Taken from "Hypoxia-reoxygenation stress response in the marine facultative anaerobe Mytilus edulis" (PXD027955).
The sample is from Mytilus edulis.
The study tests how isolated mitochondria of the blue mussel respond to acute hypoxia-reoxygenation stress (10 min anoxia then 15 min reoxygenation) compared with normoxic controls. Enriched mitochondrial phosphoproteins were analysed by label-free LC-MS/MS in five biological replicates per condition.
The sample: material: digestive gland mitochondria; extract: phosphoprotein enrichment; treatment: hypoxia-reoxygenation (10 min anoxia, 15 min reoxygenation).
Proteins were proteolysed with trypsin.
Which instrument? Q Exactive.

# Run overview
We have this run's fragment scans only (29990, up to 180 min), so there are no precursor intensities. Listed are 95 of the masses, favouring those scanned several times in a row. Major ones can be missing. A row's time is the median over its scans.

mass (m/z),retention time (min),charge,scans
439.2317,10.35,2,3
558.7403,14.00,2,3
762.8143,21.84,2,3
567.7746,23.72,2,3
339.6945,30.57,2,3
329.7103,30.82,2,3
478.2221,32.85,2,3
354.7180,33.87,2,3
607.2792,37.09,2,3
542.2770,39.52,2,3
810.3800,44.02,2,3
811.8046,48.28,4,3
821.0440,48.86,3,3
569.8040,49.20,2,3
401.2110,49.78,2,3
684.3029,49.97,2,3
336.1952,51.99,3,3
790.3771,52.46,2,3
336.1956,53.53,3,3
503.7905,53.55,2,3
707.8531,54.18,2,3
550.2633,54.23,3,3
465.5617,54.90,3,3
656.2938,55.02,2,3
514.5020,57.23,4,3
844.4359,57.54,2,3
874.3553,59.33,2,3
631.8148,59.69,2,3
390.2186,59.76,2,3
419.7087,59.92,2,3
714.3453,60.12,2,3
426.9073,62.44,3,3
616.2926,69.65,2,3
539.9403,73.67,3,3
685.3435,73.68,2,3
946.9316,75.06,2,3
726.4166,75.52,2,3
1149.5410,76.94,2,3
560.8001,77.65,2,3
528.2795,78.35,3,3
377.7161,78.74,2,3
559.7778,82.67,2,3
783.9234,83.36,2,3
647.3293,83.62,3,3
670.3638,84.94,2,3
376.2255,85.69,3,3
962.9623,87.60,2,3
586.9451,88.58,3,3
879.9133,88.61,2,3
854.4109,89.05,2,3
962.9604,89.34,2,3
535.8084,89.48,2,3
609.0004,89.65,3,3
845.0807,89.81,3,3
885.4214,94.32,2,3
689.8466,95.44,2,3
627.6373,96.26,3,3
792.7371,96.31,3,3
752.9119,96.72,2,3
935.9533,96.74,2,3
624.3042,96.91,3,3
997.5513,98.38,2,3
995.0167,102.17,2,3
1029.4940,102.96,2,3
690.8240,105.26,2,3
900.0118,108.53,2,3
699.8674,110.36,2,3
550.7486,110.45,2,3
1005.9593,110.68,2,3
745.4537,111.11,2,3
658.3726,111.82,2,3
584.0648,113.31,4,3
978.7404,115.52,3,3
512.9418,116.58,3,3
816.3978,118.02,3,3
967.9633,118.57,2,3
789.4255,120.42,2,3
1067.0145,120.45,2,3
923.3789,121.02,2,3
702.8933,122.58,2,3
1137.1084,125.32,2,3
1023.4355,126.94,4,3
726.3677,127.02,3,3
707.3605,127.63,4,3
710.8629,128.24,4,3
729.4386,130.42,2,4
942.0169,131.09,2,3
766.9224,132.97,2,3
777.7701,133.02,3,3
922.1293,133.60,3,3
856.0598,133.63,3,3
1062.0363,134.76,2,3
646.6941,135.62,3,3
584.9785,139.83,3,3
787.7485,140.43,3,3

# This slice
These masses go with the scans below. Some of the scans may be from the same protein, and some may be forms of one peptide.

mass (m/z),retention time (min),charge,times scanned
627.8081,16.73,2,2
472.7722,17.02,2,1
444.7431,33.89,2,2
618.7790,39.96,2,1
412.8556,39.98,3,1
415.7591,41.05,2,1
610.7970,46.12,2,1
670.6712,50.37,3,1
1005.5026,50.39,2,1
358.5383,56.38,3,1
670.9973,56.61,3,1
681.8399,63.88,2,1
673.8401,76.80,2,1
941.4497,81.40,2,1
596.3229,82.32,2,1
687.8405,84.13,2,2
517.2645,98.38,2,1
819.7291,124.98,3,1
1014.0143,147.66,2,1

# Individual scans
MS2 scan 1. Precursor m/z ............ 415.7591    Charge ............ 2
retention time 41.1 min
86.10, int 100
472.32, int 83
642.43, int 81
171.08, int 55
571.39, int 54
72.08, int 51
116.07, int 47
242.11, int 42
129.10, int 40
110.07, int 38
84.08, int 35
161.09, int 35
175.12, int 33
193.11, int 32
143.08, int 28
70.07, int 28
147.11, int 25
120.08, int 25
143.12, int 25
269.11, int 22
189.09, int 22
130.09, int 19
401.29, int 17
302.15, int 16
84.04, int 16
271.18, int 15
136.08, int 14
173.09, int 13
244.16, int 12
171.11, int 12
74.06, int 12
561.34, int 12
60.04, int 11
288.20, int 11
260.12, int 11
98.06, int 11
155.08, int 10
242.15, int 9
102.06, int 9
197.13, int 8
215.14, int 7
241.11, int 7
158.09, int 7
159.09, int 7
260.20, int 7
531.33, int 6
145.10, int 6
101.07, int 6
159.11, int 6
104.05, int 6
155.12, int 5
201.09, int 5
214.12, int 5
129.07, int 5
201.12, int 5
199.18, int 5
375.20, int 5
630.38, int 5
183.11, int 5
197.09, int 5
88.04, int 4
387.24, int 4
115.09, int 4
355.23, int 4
Sequence: STAVAIIR
Est. probability: 0.99
From: Uncharacterized protein (MEDL_18128, A0A8S3RA81)
Fragment ions: 60.04 -> a1; 72.08 -> immonium V; 74.06 -> immonium T; 86.10 -> immonium L/I; 143.12 -> int. AV-CO; 145.10 -> int. TA-CO; 155.08 -> int. TA-H2O; 158.09 -> y1-NH3; 161.09 -> a2; 171.08 -> b2-H2O; 171.11 -> int. AV; 173.09 -> int. TA; 175.12 -> y1; 189.09 -> b2; 242.11 -> b3-H2O; 242.15 -> int. AVA; 260.12 -> b3; 271.18 -> y2-NH3; 288.20 -> y2; 355.23 -> int. AVAI; 401.29 -> y3; 472.32 -> y4; 571.39 -> y5; 642.43 -> y6

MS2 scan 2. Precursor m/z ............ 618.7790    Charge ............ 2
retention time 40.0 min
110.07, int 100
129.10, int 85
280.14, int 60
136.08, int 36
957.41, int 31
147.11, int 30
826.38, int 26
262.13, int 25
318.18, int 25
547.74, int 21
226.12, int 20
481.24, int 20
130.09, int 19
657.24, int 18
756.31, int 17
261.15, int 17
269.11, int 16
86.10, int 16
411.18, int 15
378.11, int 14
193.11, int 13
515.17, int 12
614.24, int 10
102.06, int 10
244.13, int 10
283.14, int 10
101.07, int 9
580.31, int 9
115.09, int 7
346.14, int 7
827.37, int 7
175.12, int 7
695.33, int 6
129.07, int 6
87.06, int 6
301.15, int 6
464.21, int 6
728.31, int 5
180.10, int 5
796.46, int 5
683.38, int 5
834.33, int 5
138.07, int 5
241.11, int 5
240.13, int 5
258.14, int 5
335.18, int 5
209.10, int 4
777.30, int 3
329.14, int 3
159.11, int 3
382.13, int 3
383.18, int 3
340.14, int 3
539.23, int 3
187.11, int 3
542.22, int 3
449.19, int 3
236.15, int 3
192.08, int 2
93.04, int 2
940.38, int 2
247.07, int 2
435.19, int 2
Sequence: AAHMMDVYGNK
Est. probability: 0.99
From: ACAD10 (MEDL_20512, A0A8S3RMB1)
Fragment ions: 87.06 -> immonium N; 110.07 -> immonium H; 115.09 -> a2; 129.10 -> y1-H2O; 130.09 -> y1-NH3; 136.08 -> immonium Y; 147.11 -> y1; 209.10 -> int. AH; 241.11 -> int. HM-CO; 244.13 -> y2-NH3; 247.07 -> int. MD; 261.15 -> y2; 262.13 -> b3-H2O; 269.11 -> int. HM; 280.14 -> b3; 301.15 -> y3-NH3; 318.18 -> y3; 340.14 -> int. AHM; 346.14 -> int. MDV; 378.11 -> int. MMD; 383.18 -> a4; 411.18 -> b4; 435.19 -> int. DVYG; 464.21 -> y4-NH3; 481.24 -> y4; 515.17 -> int. HMMD; 539.23 -> y9-NH3 2+; 542.22 -> b5; 547.74 -> y9 2+; 580.31 -> y5; 657.24 -> b6; 695.33 -> y6; 728.31 -> a7; 756.31 -> b7; 826.38 -> y7; 940.38 -> y8-NH3; 957.41 -> y8

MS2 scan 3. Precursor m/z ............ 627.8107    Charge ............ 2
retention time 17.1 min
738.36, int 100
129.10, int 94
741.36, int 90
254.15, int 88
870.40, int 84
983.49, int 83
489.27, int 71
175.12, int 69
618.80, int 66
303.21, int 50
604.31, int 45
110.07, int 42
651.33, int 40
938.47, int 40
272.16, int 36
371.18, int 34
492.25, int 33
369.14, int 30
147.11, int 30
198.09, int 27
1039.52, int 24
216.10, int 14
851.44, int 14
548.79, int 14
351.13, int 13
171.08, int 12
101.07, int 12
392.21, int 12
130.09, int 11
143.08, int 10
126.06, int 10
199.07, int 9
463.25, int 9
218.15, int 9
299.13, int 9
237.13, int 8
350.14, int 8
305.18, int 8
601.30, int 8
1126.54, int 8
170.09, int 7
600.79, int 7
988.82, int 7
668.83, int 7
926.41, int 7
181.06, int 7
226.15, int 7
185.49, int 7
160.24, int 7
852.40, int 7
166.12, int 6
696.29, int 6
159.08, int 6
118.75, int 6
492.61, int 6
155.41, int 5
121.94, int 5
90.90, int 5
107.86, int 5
Sequence: QSTSISSTASSAK
Est. probability: 0.99
From: DNA repair protein XRCC1 (MEDL_30649, A0A8S3SET1)
Fragment ions: 101.07 -> a1; 129.10 -> y1-H2O; 130.09 -> y1-NH3; 147.11 -> y1; 198.09 -> b2-H2O; 199.07 -> b2-NH3; 216.10 -> b2; 218.15 -> y2; 299.13 -> b3-H2O; 305.18 -> y3; 392.21 -> y4; 463.25 -> y5; 618.80 -> prec-H2O 2+; 651.33 -> y7; 738.36 -> y8; 851.44 -> y9; 938.47 -> y10; 1039.52 -> y11; 1126.54 -> y12

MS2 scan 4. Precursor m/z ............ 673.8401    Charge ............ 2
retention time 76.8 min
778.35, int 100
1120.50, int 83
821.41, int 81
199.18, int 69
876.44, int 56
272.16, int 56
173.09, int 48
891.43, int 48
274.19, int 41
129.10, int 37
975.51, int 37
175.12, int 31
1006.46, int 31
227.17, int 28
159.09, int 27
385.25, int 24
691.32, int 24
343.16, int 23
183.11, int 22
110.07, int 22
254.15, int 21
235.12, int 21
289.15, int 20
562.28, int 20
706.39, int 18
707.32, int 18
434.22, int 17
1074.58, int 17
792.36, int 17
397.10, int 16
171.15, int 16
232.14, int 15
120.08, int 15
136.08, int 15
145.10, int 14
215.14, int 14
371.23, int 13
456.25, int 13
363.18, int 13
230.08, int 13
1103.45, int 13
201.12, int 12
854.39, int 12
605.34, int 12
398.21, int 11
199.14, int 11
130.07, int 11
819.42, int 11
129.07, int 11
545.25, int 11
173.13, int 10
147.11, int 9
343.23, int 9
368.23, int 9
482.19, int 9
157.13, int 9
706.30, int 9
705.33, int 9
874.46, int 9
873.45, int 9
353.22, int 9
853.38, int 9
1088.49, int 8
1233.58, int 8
Sequence: LLNDLSEQAGMR
Est. probability: 0.99
From: Mitochondria-eating protein (MEDL_46602, A0A8S3TW84)
Fragment ions: 175.12 -> y1; 199.18 -> a2; 227.17 -> b2; 343.16 -> int. LND; 363.18 -> y3; 434.22 -> y4; 456.25 -> b4; 545.25 -> y5-NH3; 562.28 -> y5; 691.32 -> y6; 778.35 -> y7; 891.43 -> y8; 1006.46 -> y9; 1120.50 -> y10; 1233.58 -> y11
Likely also present: TAVVVGTITDDVR [z=2] - 173.09 -> b2; 272.16 -> b3; 274.19 -> y2; 371.23 -> b4; 876.44 -> y8; 975.51 -> y9; 1074.58 -> y10

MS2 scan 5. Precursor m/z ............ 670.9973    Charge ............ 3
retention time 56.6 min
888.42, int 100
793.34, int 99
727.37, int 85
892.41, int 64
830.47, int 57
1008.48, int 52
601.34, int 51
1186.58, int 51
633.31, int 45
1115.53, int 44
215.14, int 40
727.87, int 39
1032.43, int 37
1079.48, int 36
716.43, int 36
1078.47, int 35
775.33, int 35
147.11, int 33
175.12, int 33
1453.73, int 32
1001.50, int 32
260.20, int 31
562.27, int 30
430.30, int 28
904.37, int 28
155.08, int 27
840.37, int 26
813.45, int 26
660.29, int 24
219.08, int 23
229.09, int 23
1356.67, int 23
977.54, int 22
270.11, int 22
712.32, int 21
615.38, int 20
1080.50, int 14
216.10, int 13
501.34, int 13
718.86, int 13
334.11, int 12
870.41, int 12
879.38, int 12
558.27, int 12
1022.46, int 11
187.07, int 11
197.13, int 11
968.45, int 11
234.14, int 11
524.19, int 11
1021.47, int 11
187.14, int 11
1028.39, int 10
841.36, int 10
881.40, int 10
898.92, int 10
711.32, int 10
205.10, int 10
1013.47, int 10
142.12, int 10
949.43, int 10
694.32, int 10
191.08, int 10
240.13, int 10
Sequence: LTN[Deamidated]NNPGIANLGDDNRPSK
Est. probability: 0.40
Also possible: LTNN[Deamidated]NPGIANLGDDNRPSK, 0.30; LTNNN[Deamidated]PGIANLGDDNRPSK, 0.25
The peaks do not settle the modification site.
From: Mitochondria-eating protein (MEDL_46602, A0A8S3TW84)
Fragment ions under the best match: 147.11 -> y1; 187.14 -> a2; 197.13 -> b2-H2O; 215.14 -> b2; 234.14 -> y2; 558.27 -> y10 2+; 601.34 -> y5; 694.32 -> b7-H2O; 712.32 -> b7; 718.86 -> y14-NH3 2+; 727.37 -> y14 2+; 870.41 -> y8-H2O; 888.42 -> y8; 898.92 -> y17 2+; 1001.50 -> y9; 1115.53 -> y10; 1186.58 -> y11; 1356.67 -> y13; 1453.73 -> y14

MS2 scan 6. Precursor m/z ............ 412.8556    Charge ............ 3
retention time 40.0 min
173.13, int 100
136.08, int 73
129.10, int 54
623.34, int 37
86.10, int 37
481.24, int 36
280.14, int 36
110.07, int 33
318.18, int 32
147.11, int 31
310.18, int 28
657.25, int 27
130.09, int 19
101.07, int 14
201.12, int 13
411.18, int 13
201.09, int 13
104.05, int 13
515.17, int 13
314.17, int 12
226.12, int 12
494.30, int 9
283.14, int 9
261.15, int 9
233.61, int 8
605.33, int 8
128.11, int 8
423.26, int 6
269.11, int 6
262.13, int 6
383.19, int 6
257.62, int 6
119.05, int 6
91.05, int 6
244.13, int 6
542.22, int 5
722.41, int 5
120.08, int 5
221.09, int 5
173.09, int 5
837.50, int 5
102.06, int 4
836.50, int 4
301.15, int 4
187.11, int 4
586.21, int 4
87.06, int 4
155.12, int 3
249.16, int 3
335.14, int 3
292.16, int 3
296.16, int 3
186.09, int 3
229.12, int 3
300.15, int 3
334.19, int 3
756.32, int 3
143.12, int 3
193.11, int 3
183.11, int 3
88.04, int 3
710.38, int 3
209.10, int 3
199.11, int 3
Same neutral mass as scan 2, at another charge and at about the same time. Recurring here: scan 2's b4, b5, b6, b7, y1, y2, y3 and y4.
Sequence: AAHMMDVYGNK
Est. probability: 0.99
From: ACAD10 (MEDL_20512, A0A8S3RMB1)
Fragment ions: 87.06 -> immonium N; 88.04 -> immonium D; 104.05 -> immonium M; 110.07 -> immonium H; 129.10 -> y1-H2O; 130.09 -> y1-NH3; 136.08 -> immonium Y; 147.11 -> y1; 209.10 -> int. AH; 221.09 -> int. YG; 244.13 -> y2-NH3; 261.15 -> y2; 262.13 -> b3-H2O; 269.11 -> int. HM; 280.14 -> b3; 301.15 -> y3-NH3; 318.18 -> y3; 335.14 -> int. YGN; 383.19 -> a4; 411.18 -> b4; 481.24 -> y4; 515.17 -> int. HMMD; 542.22 -> b5; 657.25 -> b6; 756.32 -> b7

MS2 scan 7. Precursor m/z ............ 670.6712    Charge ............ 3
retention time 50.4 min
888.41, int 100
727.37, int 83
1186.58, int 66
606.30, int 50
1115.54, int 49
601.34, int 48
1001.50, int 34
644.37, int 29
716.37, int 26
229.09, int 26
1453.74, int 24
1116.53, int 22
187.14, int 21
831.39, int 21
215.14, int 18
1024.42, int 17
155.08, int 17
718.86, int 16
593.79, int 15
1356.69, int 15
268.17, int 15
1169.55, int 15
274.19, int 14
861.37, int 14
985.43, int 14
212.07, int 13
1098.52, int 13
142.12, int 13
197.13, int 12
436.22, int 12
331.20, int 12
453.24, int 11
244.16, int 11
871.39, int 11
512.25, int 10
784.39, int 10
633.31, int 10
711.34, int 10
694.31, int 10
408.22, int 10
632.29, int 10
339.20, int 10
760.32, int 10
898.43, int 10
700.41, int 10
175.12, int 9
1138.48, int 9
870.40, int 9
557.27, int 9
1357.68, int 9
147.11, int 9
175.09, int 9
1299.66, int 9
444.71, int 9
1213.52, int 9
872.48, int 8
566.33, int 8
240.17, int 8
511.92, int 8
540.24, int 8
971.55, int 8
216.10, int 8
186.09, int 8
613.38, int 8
Sequence: LTNNNPGIANLGDDNRPSK
Est. probability: 0.99
From: Mitochondria-eating protein (MEDL_46602, A0A8S3TW84)
Fragment ions: 147.11 -> y1; 155.08 -> int. PG; 186.09 -> int. AN; 187.14 -> a2; 197.13 -> b2-H2O; 215.14 -> b2; 216.10 -> int. TN; 229.09 -> int. NN; 268.17 -> int. PGI; 331.20 -> y3; 339.20 -> int. PGIA; 444.71 -> y8 2+; 453.24 -> int. PGIAN; 540.24 -> b5-NH3; 557.27 -> b5; 566.33 -> int. PGIANL; 593.79 -> y11 2+; 601.34 -> y5; 694.31 -> b7-NH3; 711.34 -> b7; 716.37 -> y6; 718.86 -> y14-NH3 2+; 727.37 -> y14 2+; 784.39 -> y15 2+; 831.39 -> y7; 870.40 -> y8-H2O; 871.39 -> y8-NH3; 888.41 -> y8; 898.43 -> y17 2+; 1001.50 -> y9; 1098.52 -> y10-NH3; 1115.54 -> y10; 1169.55 -> y11-NH3; 1186.58 -> y11; 1299.66 -> y12; 1356.69 -> y13; 1453.74 -> y14

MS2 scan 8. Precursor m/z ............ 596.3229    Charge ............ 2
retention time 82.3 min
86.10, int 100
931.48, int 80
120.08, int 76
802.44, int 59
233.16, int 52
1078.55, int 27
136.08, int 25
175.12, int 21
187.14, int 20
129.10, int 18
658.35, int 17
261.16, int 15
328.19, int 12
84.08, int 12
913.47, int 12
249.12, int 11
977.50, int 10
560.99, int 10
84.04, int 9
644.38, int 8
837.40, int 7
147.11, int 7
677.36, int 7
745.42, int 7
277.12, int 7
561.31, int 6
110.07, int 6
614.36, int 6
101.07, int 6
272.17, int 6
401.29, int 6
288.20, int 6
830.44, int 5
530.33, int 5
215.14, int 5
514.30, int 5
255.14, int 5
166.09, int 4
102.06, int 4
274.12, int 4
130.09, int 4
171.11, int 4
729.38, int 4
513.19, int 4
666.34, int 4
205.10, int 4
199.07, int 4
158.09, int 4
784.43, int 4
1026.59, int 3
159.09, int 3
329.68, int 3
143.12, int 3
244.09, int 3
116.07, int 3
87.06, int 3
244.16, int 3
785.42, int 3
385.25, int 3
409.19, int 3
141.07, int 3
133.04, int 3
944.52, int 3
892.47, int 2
Sequence: IFEGTNEILR
Est. probability: 0.99
From: Complex I assembly factor ACAD9, mitochondrial (MEDL_4068, A0A8S3PXC1)
Fragment ions: 84.04 -> immonium E-H2O; 86.10 -> immonium L/I; 87.06 -> immonium N; 102.06 -> immonium E; 120.08 -> immonium F; 158.09 -> y1-NH3; 175.12 -> y1; 233.16 -> a2; 244.09 -> int. NE; 249.12 -> int. FE-CO; 261.16 -> b2; 277.12 -> int. FE; 288.20 -> y2; 401.29 -> y3; 530.33 -> y4; 745.42 -> y6; 784.43 -> y7-H2O; 785.42 -> y7-NH3; 802.44 -> y7; 913.47 -> y8-H2O; 931.48 -> y8; 1078.55 -> y9

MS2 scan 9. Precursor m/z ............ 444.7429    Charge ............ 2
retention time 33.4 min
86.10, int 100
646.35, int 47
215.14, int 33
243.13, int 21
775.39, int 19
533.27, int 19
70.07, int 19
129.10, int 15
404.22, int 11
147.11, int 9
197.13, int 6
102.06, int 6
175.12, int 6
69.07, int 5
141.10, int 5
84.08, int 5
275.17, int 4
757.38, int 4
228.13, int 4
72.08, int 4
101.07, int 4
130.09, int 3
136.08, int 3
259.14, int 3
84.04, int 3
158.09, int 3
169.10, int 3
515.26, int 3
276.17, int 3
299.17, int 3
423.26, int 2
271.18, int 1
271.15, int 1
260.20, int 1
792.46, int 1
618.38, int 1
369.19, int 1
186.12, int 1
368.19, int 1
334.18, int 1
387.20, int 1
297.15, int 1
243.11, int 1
Sequence: IEIEQTR
Est. probability: 0.99
From: ACAD10 (MEDL_20512, A0A8S3RMB1)
Fragment ions: 84.04 -> immonium E-H2O; 86.10 -> immonium L/I; 101.07 -> immonium Q; 102.06 -> immonium E; 158.09 -> y1-NH3; 175.12 -> y1; 215.14 -> a2; 243.13 -> b2; 259.14 -> y2-NH3; 276.17 -> y2; 387.20 -> y3-NH3; 404.22 -> y3; 515.26 -> y4-H2O; 533.27 -> y4; 646.35 -> y5; 757.38 -> y6-H2O; 775.39 -> y6

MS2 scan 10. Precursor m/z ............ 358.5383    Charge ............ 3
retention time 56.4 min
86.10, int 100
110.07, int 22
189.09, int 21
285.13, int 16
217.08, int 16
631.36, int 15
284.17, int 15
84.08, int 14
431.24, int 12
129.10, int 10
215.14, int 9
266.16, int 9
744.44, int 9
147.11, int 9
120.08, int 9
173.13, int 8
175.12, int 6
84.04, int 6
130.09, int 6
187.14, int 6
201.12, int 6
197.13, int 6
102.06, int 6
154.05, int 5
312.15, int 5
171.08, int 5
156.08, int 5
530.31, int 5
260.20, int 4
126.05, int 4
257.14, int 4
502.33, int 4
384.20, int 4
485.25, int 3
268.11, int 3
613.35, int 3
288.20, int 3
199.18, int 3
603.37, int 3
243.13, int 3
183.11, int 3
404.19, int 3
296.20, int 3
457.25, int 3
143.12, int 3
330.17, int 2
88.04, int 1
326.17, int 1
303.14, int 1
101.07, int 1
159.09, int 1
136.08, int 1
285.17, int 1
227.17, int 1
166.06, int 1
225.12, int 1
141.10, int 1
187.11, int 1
Sequence: LSEITVFHK
Est. probability: 0.99
From: Ribose-phosphate pyrophosphokinase N-terminal domain-containing protein (MEDL_17092, A0A8S3R6Y6)
Fragment ions: 84.04 -> immonium E-H2O; 84.08 -> immonium K-NH3; 86.10 -> immonium L/I; 102.06 -> immonium E; 110.07 -> immonium H; 120.08 -> immonium F; 129.10 -> y1-H2O; 130.09 -> y1-NH3; 147.11 -> y1; 173.13 -> a2; 183.11 -> b2-H2O; 187.14 -> int. IT-CO; 189.09 -> int. SE-CO; 197.13 -> int. IT-H2O; 201.12 -> b2; 215.14 -> int. IT; 217.08 -> int. SE; 225.12 -> int. EI-H2O; 243.13 -> int. EI; 257.14 -> int. FH-CO; 266.16 -> y2-H2O; 284.17 -> y2; 285.13 -> int. FH; 312.15 -> b3-H2O; 330.17 -> b3; 384.20 -> int. VFH; 431.24 -> y3; 485.25 -> int. TVFH; 530.31 -> y4; 613.35 -> y5-H2O; 631.36 -> y5; 744.44 -> y6

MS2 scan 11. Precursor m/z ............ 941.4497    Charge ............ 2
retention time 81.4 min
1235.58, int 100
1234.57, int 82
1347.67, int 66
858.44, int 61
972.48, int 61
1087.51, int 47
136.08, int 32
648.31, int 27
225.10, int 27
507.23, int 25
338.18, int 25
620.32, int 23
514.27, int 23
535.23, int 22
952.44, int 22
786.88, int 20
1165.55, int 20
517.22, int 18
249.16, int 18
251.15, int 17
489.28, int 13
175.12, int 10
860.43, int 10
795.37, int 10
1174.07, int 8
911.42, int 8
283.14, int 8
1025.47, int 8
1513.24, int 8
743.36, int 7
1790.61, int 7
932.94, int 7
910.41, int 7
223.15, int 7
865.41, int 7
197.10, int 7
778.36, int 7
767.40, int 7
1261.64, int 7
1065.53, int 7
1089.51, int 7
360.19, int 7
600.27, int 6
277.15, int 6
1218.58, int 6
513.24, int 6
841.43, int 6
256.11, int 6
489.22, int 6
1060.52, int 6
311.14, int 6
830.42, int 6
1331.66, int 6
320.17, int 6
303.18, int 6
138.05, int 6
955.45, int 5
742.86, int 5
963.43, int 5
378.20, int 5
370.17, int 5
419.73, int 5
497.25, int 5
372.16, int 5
Sequence: YFSHLFDNPSNASVQR
Est. probability: 0.99
From: Uncharacterized protein (MEDL_18128, A0A8S3RA81)
Fragment ions: 136.08 -> immonium Y; 175.12 -> y1; 197.10 -> int. SH-CO; 223.15 -> int. HL-CO; 225.10 -> int. SH; 251.15 -> int. HL; 283.14 -> a2; 303.18 -> y2; 311.14 -> b2; 320.17 -> int. SHL-H2O; 338.18 -> int. SHL; 370.17 -> a3; 372.16 -> int. FSH; 489.28 -> y4; 507.23 -> a4; 513.24 -> int. HLFD; 517.22 -> b4-H2O; 535.23 -> b4; 620.32 -> a5; 648.31 -> b5; 742.86 -> y13 2+; 743.36 -> y13 2+ isotope; 795.37 -> b6; 841.43 -> y8-NH3; 858.44 -> y8; 910.41 -> b7; 932.94 -> prec-NH3 2+; 955.45 -> y9-NH3; 972.48 -> y9; 1087.51 -> y10; 1234.57 -> y11; 1235.58 -> y11 isotope; 1347.67 -> y12

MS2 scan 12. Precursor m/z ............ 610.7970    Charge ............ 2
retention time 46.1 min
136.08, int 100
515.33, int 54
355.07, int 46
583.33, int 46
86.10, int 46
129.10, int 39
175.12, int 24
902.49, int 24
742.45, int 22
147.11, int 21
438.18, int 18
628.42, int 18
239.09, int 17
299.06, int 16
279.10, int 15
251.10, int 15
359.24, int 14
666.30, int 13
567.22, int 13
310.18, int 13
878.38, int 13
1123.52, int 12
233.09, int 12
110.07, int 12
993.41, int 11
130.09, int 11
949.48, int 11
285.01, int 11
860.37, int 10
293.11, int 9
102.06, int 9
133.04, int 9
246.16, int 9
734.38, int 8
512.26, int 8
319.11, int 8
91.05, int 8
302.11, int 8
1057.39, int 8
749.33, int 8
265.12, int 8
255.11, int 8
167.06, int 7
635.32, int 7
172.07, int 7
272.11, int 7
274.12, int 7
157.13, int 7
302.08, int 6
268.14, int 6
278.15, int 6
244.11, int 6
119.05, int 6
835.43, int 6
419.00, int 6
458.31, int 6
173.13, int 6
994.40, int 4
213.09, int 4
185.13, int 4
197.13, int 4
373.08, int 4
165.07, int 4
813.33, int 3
Sequence: GNM[Oxidation]C[Carbamidomethyl]NIGVIAR
Est. probability: 0.99
From: Uncharacterized protein (MEDL_18128, A0A8S3RA81)
Fragment ions: 86.10 -> immonium L/I; 133.04 -> immonium C(cam); 172.07 -> b2; 175.12 -> y1; 246.16 -> y2; 255.11 -> b3-CH4SO; 302.08 -> b3-NH3; 319.11 -> b3; 359.24 -> y3; 458.31 -> y4; 515.33 -> y5; 628.42 -> y6; 742.45 -> y7; 902.49 -> y8
Likely also present: YDEM[Oxidation]VEC[Carbamidomethyl]MK [z=2] - 147.11 -> y1; 278.15 -> y2; 279.10 -> b2; 438.18 -> y3; 567.22 -> y4; 666.30 -> y5; 813.33 -> y6

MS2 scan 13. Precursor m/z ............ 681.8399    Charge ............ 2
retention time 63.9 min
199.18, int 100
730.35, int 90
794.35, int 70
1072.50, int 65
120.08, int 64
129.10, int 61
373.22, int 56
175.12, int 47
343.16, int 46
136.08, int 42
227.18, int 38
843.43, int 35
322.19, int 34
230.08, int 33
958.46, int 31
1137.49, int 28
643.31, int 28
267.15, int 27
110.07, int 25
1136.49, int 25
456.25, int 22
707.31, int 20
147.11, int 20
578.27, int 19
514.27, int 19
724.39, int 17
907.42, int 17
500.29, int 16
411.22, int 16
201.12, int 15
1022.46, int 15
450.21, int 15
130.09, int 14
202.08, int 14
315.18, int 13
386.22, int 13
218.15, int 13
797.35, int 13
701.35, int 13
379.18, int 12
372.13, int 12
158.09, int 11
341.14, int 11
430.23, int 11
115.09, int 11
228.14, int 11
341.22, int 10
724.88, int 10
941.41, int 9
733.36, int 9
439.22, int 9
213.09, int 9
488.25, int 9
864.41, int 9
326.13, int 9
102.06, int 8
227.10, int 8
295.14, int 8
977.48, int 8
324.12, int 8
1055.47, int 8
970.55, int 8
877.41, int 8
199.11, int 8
Relative to scan 4, the neutral mass is about 16.00 Da heavier. The peaks in common include scan 4's b2, b4 and y1. Shifted by that mass: scan 4's y3 to 379.18, y4 to 450.21, y5 to 578.27, y6 to 707.31, y7 to 794.35.
Sequence: LLNDLSEQAGM[Oxidation]R
Est. probability: 0.99
From: Mitochondria-eating protein (MEDL_46602, A0A8S3TW84)
Fragment ions: 102.06 -> immonium E; 158.09 -> y1-NH3; 175.12 -> y1; 199.18 -> a2; 227.18 -> b2; 315.18 -> y3-CH4SO; 341.22 -> b3; 343.16 -> int. LND; 379.18 -> y3; 386.22 -> y4-CH4SO; 439.22 -> b4-NH3; 450.21 -> y4; 456.25 -> b4; 514.27 -> y5-CH4SO; 578.27 -> y5; 643.31 -> y6-CH4SO; 707.31 -> y6; 730.35 -> y7-CH4SO; 794.35 -> y7; 843.43 -> y8-CH4SO; 907.42 -> y8; 958.46 -> y9-CH4SO; 1022.46 -> y9; 1072.50 -> y10-CH4SO; 1136.49 -> y10; 1137.49 -> y10 isotope

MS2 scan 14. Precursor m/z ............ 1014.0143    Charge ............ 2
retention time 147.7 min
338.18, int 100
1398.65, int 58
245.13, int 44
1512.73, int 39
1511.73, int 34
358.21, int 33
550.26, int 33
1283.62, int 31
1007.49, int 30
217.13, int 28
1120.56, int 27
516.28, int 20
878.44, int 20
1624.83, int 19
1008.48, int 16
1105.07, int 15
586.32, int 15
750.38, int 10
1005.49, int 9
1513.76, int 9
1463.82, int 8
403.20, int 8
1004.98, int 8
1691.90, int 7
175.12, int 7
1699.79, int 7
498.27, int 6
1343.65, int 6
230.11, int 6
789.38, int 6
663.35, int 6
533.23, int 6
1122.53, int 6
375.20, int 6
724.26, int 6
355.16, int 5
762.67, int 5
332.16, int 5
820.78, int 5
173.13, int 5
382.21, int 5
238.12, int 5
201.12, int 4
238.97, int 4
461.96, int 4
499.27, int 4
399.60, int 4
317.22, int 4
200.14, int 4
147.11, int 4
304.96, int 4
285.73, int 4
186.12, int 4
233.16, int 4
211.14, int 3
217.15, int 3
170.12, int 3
Sequence: ASPFLIDYIEQSIPDYR
Est. probability: 0.99
From: Ribose-phosphate pyrophosphokinase N-terminal domain-containing protein (MEDL_17092, A0A8S3R6Y6)
Fragment ions: 173.13 -> int. SI-CO; 175.12 -> y1; 201.12 -> int. SI; 211.14 -> int. IP; 217.13 -> int. PF-CO; 238.12 -> b3-H2O; 245.13 -> int. PF; 332.16 -> int. SPF; 338.18 -> y2; 358.21 -> int. PFL; 375.20 -> a4; 403.20 -> b4; 498.27 -> b5-H2O; 516.28 -> b5; 533.23 -> y4-NH3; 550.26 -> y4; 586.32 -> int. PFLID; 663.35 -> y5; 750.38 -> y6; 878.44 -> y7; 1005.49 -> prec-NH3 2+; 1120.56 -> y9; 1283.62 -> y10; 1398.65 -> y11; 1511.73 -> y12; 1512.73 -> y12 isotope; 1624.83 -> y13

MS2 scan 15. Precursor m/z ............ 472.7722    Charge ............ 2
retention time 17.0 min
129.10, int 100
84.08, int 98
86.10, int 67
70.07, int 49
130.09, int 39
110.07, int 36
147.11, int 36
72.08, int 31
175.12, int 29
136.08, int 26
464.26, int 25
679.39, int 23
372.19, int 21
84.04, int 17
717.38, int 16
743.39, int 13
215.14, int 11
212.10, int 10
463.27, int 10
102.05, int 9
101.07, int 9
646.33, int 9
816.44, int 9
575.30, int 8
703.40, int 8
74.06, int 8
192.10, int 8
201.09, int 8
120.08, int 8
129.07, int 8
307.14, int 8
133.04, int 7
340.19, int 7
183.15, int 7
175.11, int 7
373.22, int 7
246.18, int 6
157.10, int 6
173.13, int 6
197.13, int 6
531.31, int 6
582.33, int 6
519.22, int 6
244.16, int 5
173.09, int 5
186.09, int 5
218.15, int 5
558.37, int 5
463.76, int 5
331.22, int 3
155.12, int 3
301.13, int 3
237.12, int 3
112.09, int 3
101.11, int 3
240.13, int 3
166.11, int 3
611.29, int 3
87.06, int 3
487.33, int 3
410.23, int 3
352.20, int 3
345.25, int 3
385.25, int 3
Sequence: KVADADVVK
Est. probability: 0.99
From: Poly [ADP-ribose] polymerase (MEDL_56043, A0A8S3UDH1)
Fragment ions: 72.08 -> immonium V; 84.08 -> immonium K-NH3; 101.11 -> a1; 129.10 -> y1-H2O; 130.09 -> y1-NH3; 147.11 -> y1; 246.18 -> y2; 345.25 -> y3; 463.76 -> prec-H2O 2+; 464.26 -> prec-NH3 2+; 531.31 -> y5; 646.33 -> y6; 717.38 -> y7; 816.44 -> y8

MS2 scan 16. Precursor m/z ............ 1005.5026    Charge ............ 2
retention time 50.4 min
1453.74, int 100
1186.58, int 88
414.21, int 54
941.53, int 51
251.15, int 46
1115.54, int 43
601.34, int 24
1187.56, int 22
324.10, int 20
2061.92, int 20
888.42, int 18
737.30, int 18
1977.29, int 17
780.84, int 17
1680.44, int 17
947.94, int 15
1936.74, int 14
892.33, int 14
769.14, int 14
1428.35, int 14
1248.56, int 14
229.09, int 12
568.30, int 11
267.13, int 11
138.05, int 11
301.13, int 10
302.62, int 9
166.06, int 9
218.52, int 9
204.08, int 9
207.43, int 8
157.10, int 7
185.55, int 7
Same neutral mass as scan 7, at another charge and at about the same time. Shared peaks include scan 7's y5, y8, y10, y11 and y14.
Sequence: LTNNNPGIANLGDDNRPSK
Est. probability: 0.90
From: Mitochondria-eating protein (MEDL_46602, A0A8S3TW84)
Fragment ions: 601.34 -> y5; 888.42 -> y8; 1115.54 -> y10; 1186.58 -> y11; 1453.74 -> y14

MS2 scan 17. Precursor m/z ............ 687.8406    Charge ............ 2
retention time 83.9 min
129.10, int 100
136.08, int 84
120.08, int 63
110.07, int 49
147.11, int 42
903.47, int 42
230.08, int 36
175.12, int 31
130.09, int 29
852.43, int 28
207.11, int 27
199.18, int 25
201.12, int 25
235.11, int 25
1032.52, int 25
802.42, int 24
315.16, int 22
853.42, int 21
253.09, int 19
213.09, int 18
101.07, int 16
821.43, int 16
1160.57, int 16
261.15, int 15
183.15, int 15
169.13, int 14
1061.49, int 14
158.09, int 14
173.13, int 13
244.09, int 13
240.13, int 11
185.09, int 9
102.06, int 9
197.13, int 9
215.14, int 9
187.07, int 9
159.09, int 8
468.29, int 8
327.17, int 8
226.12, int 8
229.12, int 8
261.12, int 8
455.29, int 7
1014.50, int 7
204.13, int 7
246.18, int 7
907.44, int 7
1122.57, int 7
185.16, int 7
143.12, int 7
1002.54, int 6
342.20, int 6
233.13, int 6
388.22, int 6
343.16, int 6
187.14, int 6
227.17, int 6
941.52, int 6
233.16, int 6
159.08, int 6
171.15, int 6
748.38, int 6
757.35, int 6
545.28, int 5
Sequence: GGDIETDGEQLLK
Est. probability: 0.90
From: NFKBIA (MEDL_51218, A0A8S3U5P2)
Fragment ions: 101.07 -> immonium Q; 102.06 -> immonium E; 129.10 -> y1-H2O; 130.09 -> y1-NH3; 147.11 -> y1; 230.08 -> b3; 315.16 -> a4; 343.16 -> b4; 802.42 -> y7; 903.47 -> y8; 1014.50 -> y9-H2O; 1032.52 -> y9

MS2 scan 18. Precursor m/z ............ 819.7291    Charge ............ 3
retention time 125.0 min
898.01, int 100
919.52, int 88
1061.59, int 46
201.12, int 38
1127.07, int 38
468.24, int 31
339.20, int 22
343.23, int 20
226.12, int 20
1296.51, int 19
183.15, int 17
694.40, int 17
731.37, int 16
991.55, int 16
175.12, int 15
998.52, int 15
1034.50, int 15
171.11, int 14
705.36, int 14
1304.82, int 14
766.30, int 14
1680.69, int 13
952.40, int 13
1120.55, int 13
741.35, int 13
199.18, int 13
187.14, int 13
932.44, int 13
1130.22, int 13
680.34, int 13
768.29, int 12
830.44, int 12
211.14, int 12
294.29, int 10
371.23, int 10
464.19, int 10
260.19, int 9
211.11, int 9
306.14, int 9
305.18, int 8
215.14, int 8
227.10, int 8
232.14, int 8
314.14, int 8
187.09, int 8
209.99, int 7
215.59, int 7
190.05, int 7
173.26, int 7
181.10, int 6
Sequence: IGC[Carbamidomethyl]AC[Carbamidomethyl]GFWGDTAVAAPQLIYGTK as its M+1 isotope
Est. probability: 0.90
From: Uncharacterized protein (MEDL_18128, A0A8S3RA81)
Fragment ions: 171.11 -> b2; 305.18 -> y3; 339.20 -> y6-NH3 2+; 468.24 -> y4; 694.40 -> y6; 766.30 -> b7; 919.52 -> y8; 1061.59 -> y10; 1296.51 -> b12

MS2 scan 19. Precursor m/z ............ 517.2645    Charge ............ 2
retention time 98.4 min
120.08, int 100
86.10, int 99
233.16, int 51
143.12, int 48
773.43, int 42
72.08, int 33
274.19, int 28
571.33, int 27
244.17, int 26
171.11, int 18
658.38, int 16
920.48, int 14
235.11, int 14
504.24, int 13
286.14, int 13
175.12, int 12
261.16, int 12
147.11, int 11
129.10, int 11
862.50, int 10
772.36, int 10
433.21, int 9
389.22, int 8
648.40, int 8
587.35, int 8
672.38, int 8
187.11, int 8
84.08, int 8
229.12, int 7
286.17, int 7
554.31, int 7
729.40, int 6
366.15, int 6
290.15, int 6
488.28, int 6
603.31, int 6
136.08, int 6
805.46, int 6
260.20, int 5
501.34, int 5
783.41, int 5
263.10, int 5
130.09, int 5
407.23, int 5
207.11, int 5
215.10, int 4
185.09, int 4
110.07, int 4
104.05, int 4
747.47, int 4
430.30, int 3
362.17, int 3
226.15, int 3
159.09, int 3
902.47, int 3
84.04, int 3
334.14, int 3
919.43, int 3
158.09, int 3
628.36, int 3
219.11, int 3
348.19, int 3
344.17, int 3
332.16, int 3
Sequence: LFSFMYPK as its M+1 isotope
Est. probability: 0.85
Also possible: another sequence or form, 0.15
From: Uncharacterized protein (MEDL_18128, A0A8S3RA81)
Fragment ions: 84.08 -> immonium K-NH3; 86.10 -> immonium L/I; 104.05 -> immonium M; 120.08 -> immonium F; 129.10 -> y1-H2O; 130.09 -> y1-NH3; 136.08 -> immonium Y; 147.11 -> y1; 207.11 -> int. FS-CO; 226.15 -> y2-H2O; 233.16 -> a2; 235.11 -> int. FS; 244.17 -> y2; 261.16 -> b2; 348.19 -> b3; 366.15 -> int. SFM; 389.22 -> y3-H2O; 407.23 -> y3; 772.36 -> y6; 919.43 -> y7

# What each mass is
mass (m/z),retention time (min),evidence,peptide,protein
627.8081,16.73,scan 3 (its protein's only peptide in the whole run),QSTSISSTASSAK,DNA repair protein XRCC1 (A0A8S3SET1) (rests on one peptide)
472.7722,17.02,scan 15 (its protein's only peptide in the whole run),KVADADVVK,Poly [ADP-ribose] polymerase (A0A8S3UDH1) (rests on one peptide)
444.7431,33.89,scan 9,IEIEQTR,ACAD10 (A0A8S3RMB1)
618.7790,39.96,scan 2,AAHMMDVYGNK,ACAD10 (A0A8S3RMB1)
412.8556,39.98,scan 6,AAHMMDVYGNK,ACAD10 (A0A8S3RMB1)
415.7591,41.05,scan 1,STAVAIIR,Uncharacterized protein (A0A8S3RA81)
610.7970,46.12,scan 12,GNM[Oxidation]C[Carbamidomethyl]NIGVIAR,Uncharacterized protein (A0A8S3RA81)
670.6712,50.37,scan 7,LTNNNPGIANLGDDNRPSK,Mitochondria-eating protein (A0A8S3TW84)
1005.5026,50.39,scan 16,LTNNNPGIANLGDDNRPSK,Mitochondria-eating protein (A0A8S3TW84)
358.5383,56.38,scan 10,LSEITVFHK,Ribose-phosphate pyrophosphokinase N-terminal domain-containing protein (A0A8S3R6Y6)
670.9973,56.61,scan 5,LTN[Deamidated]NNPGIANLGDDNRPSK (site uncertain),Mitochondria-eating protein (A0A8S3TW84)
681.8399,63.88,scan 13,LLNDLSEQAGM[Oxidation]R,Mitochondria-eating protein (A0A8S3TW84)
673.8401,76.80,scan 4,LLNDLSEQAGMR,Mitochondria-eating protein (A0A8S3TW84)
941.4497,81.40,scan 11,YFSHLFDNPSNASVQR,Uncharacterized protein (A0A8S3RA81)
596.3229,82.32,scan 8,IFEGTNEILR,"Complex I assembly factor ACAD9, mitochondrial (A0A8S3PXC1)"
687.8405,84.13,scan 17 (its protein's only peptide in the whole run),GGDIETDGEQLLK,NFKBIA (A0A8S3U5P2) (rests on one peptide)
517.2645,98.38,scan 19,LFSFMYPK as its M+1 isotope,Uncharacterized protein (A0A8S3RA81)
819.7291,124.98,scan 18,IGC[Carbamidomethyl]AC[Carbamidomethyl]GFWGDTAVAAPQLIYGTK as its M+1 isotope,Uncharacterized protein (A0A8S3RA81)
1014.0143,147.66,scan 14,ASPFLIDYIEQSIPDYR,Ribose-phosphate pyrophosphokinase N-terminal domain-containing protein (A0A8S3R6Y6)

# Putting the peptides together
- Scans 1, 11, 12, 18 and 19: 5 peptides of Uncharacterized protein (MEDL_18128, A0A8S3RA81). These scans cover residues 42-64, 309-316, 422-429, 491-501 and 521-536 of its 593 residues.
- Scans 2, 6 and 9: 2 peptides of ACAD10 (MEDL_20512, A0A8S3RMB1). These scans cover residues 263-269 and 275-285 of its 471 residues.
- Scans 4, 5, 7, 13 and 16: 2 peptides of Mitochondria-eating protein (MEDL_46602, A0A8S3TW84). These scans cover residues 135-165 of its 374 residues.
- Scans 10 and 14: 2 peptides of Ribose-phosphate pyrophosphokinase N-terminal domain-containing protein (MEDL_17092, A0A8S3R6Y6). These scans cover residues 35-43 and 154-170 of its 784 residues.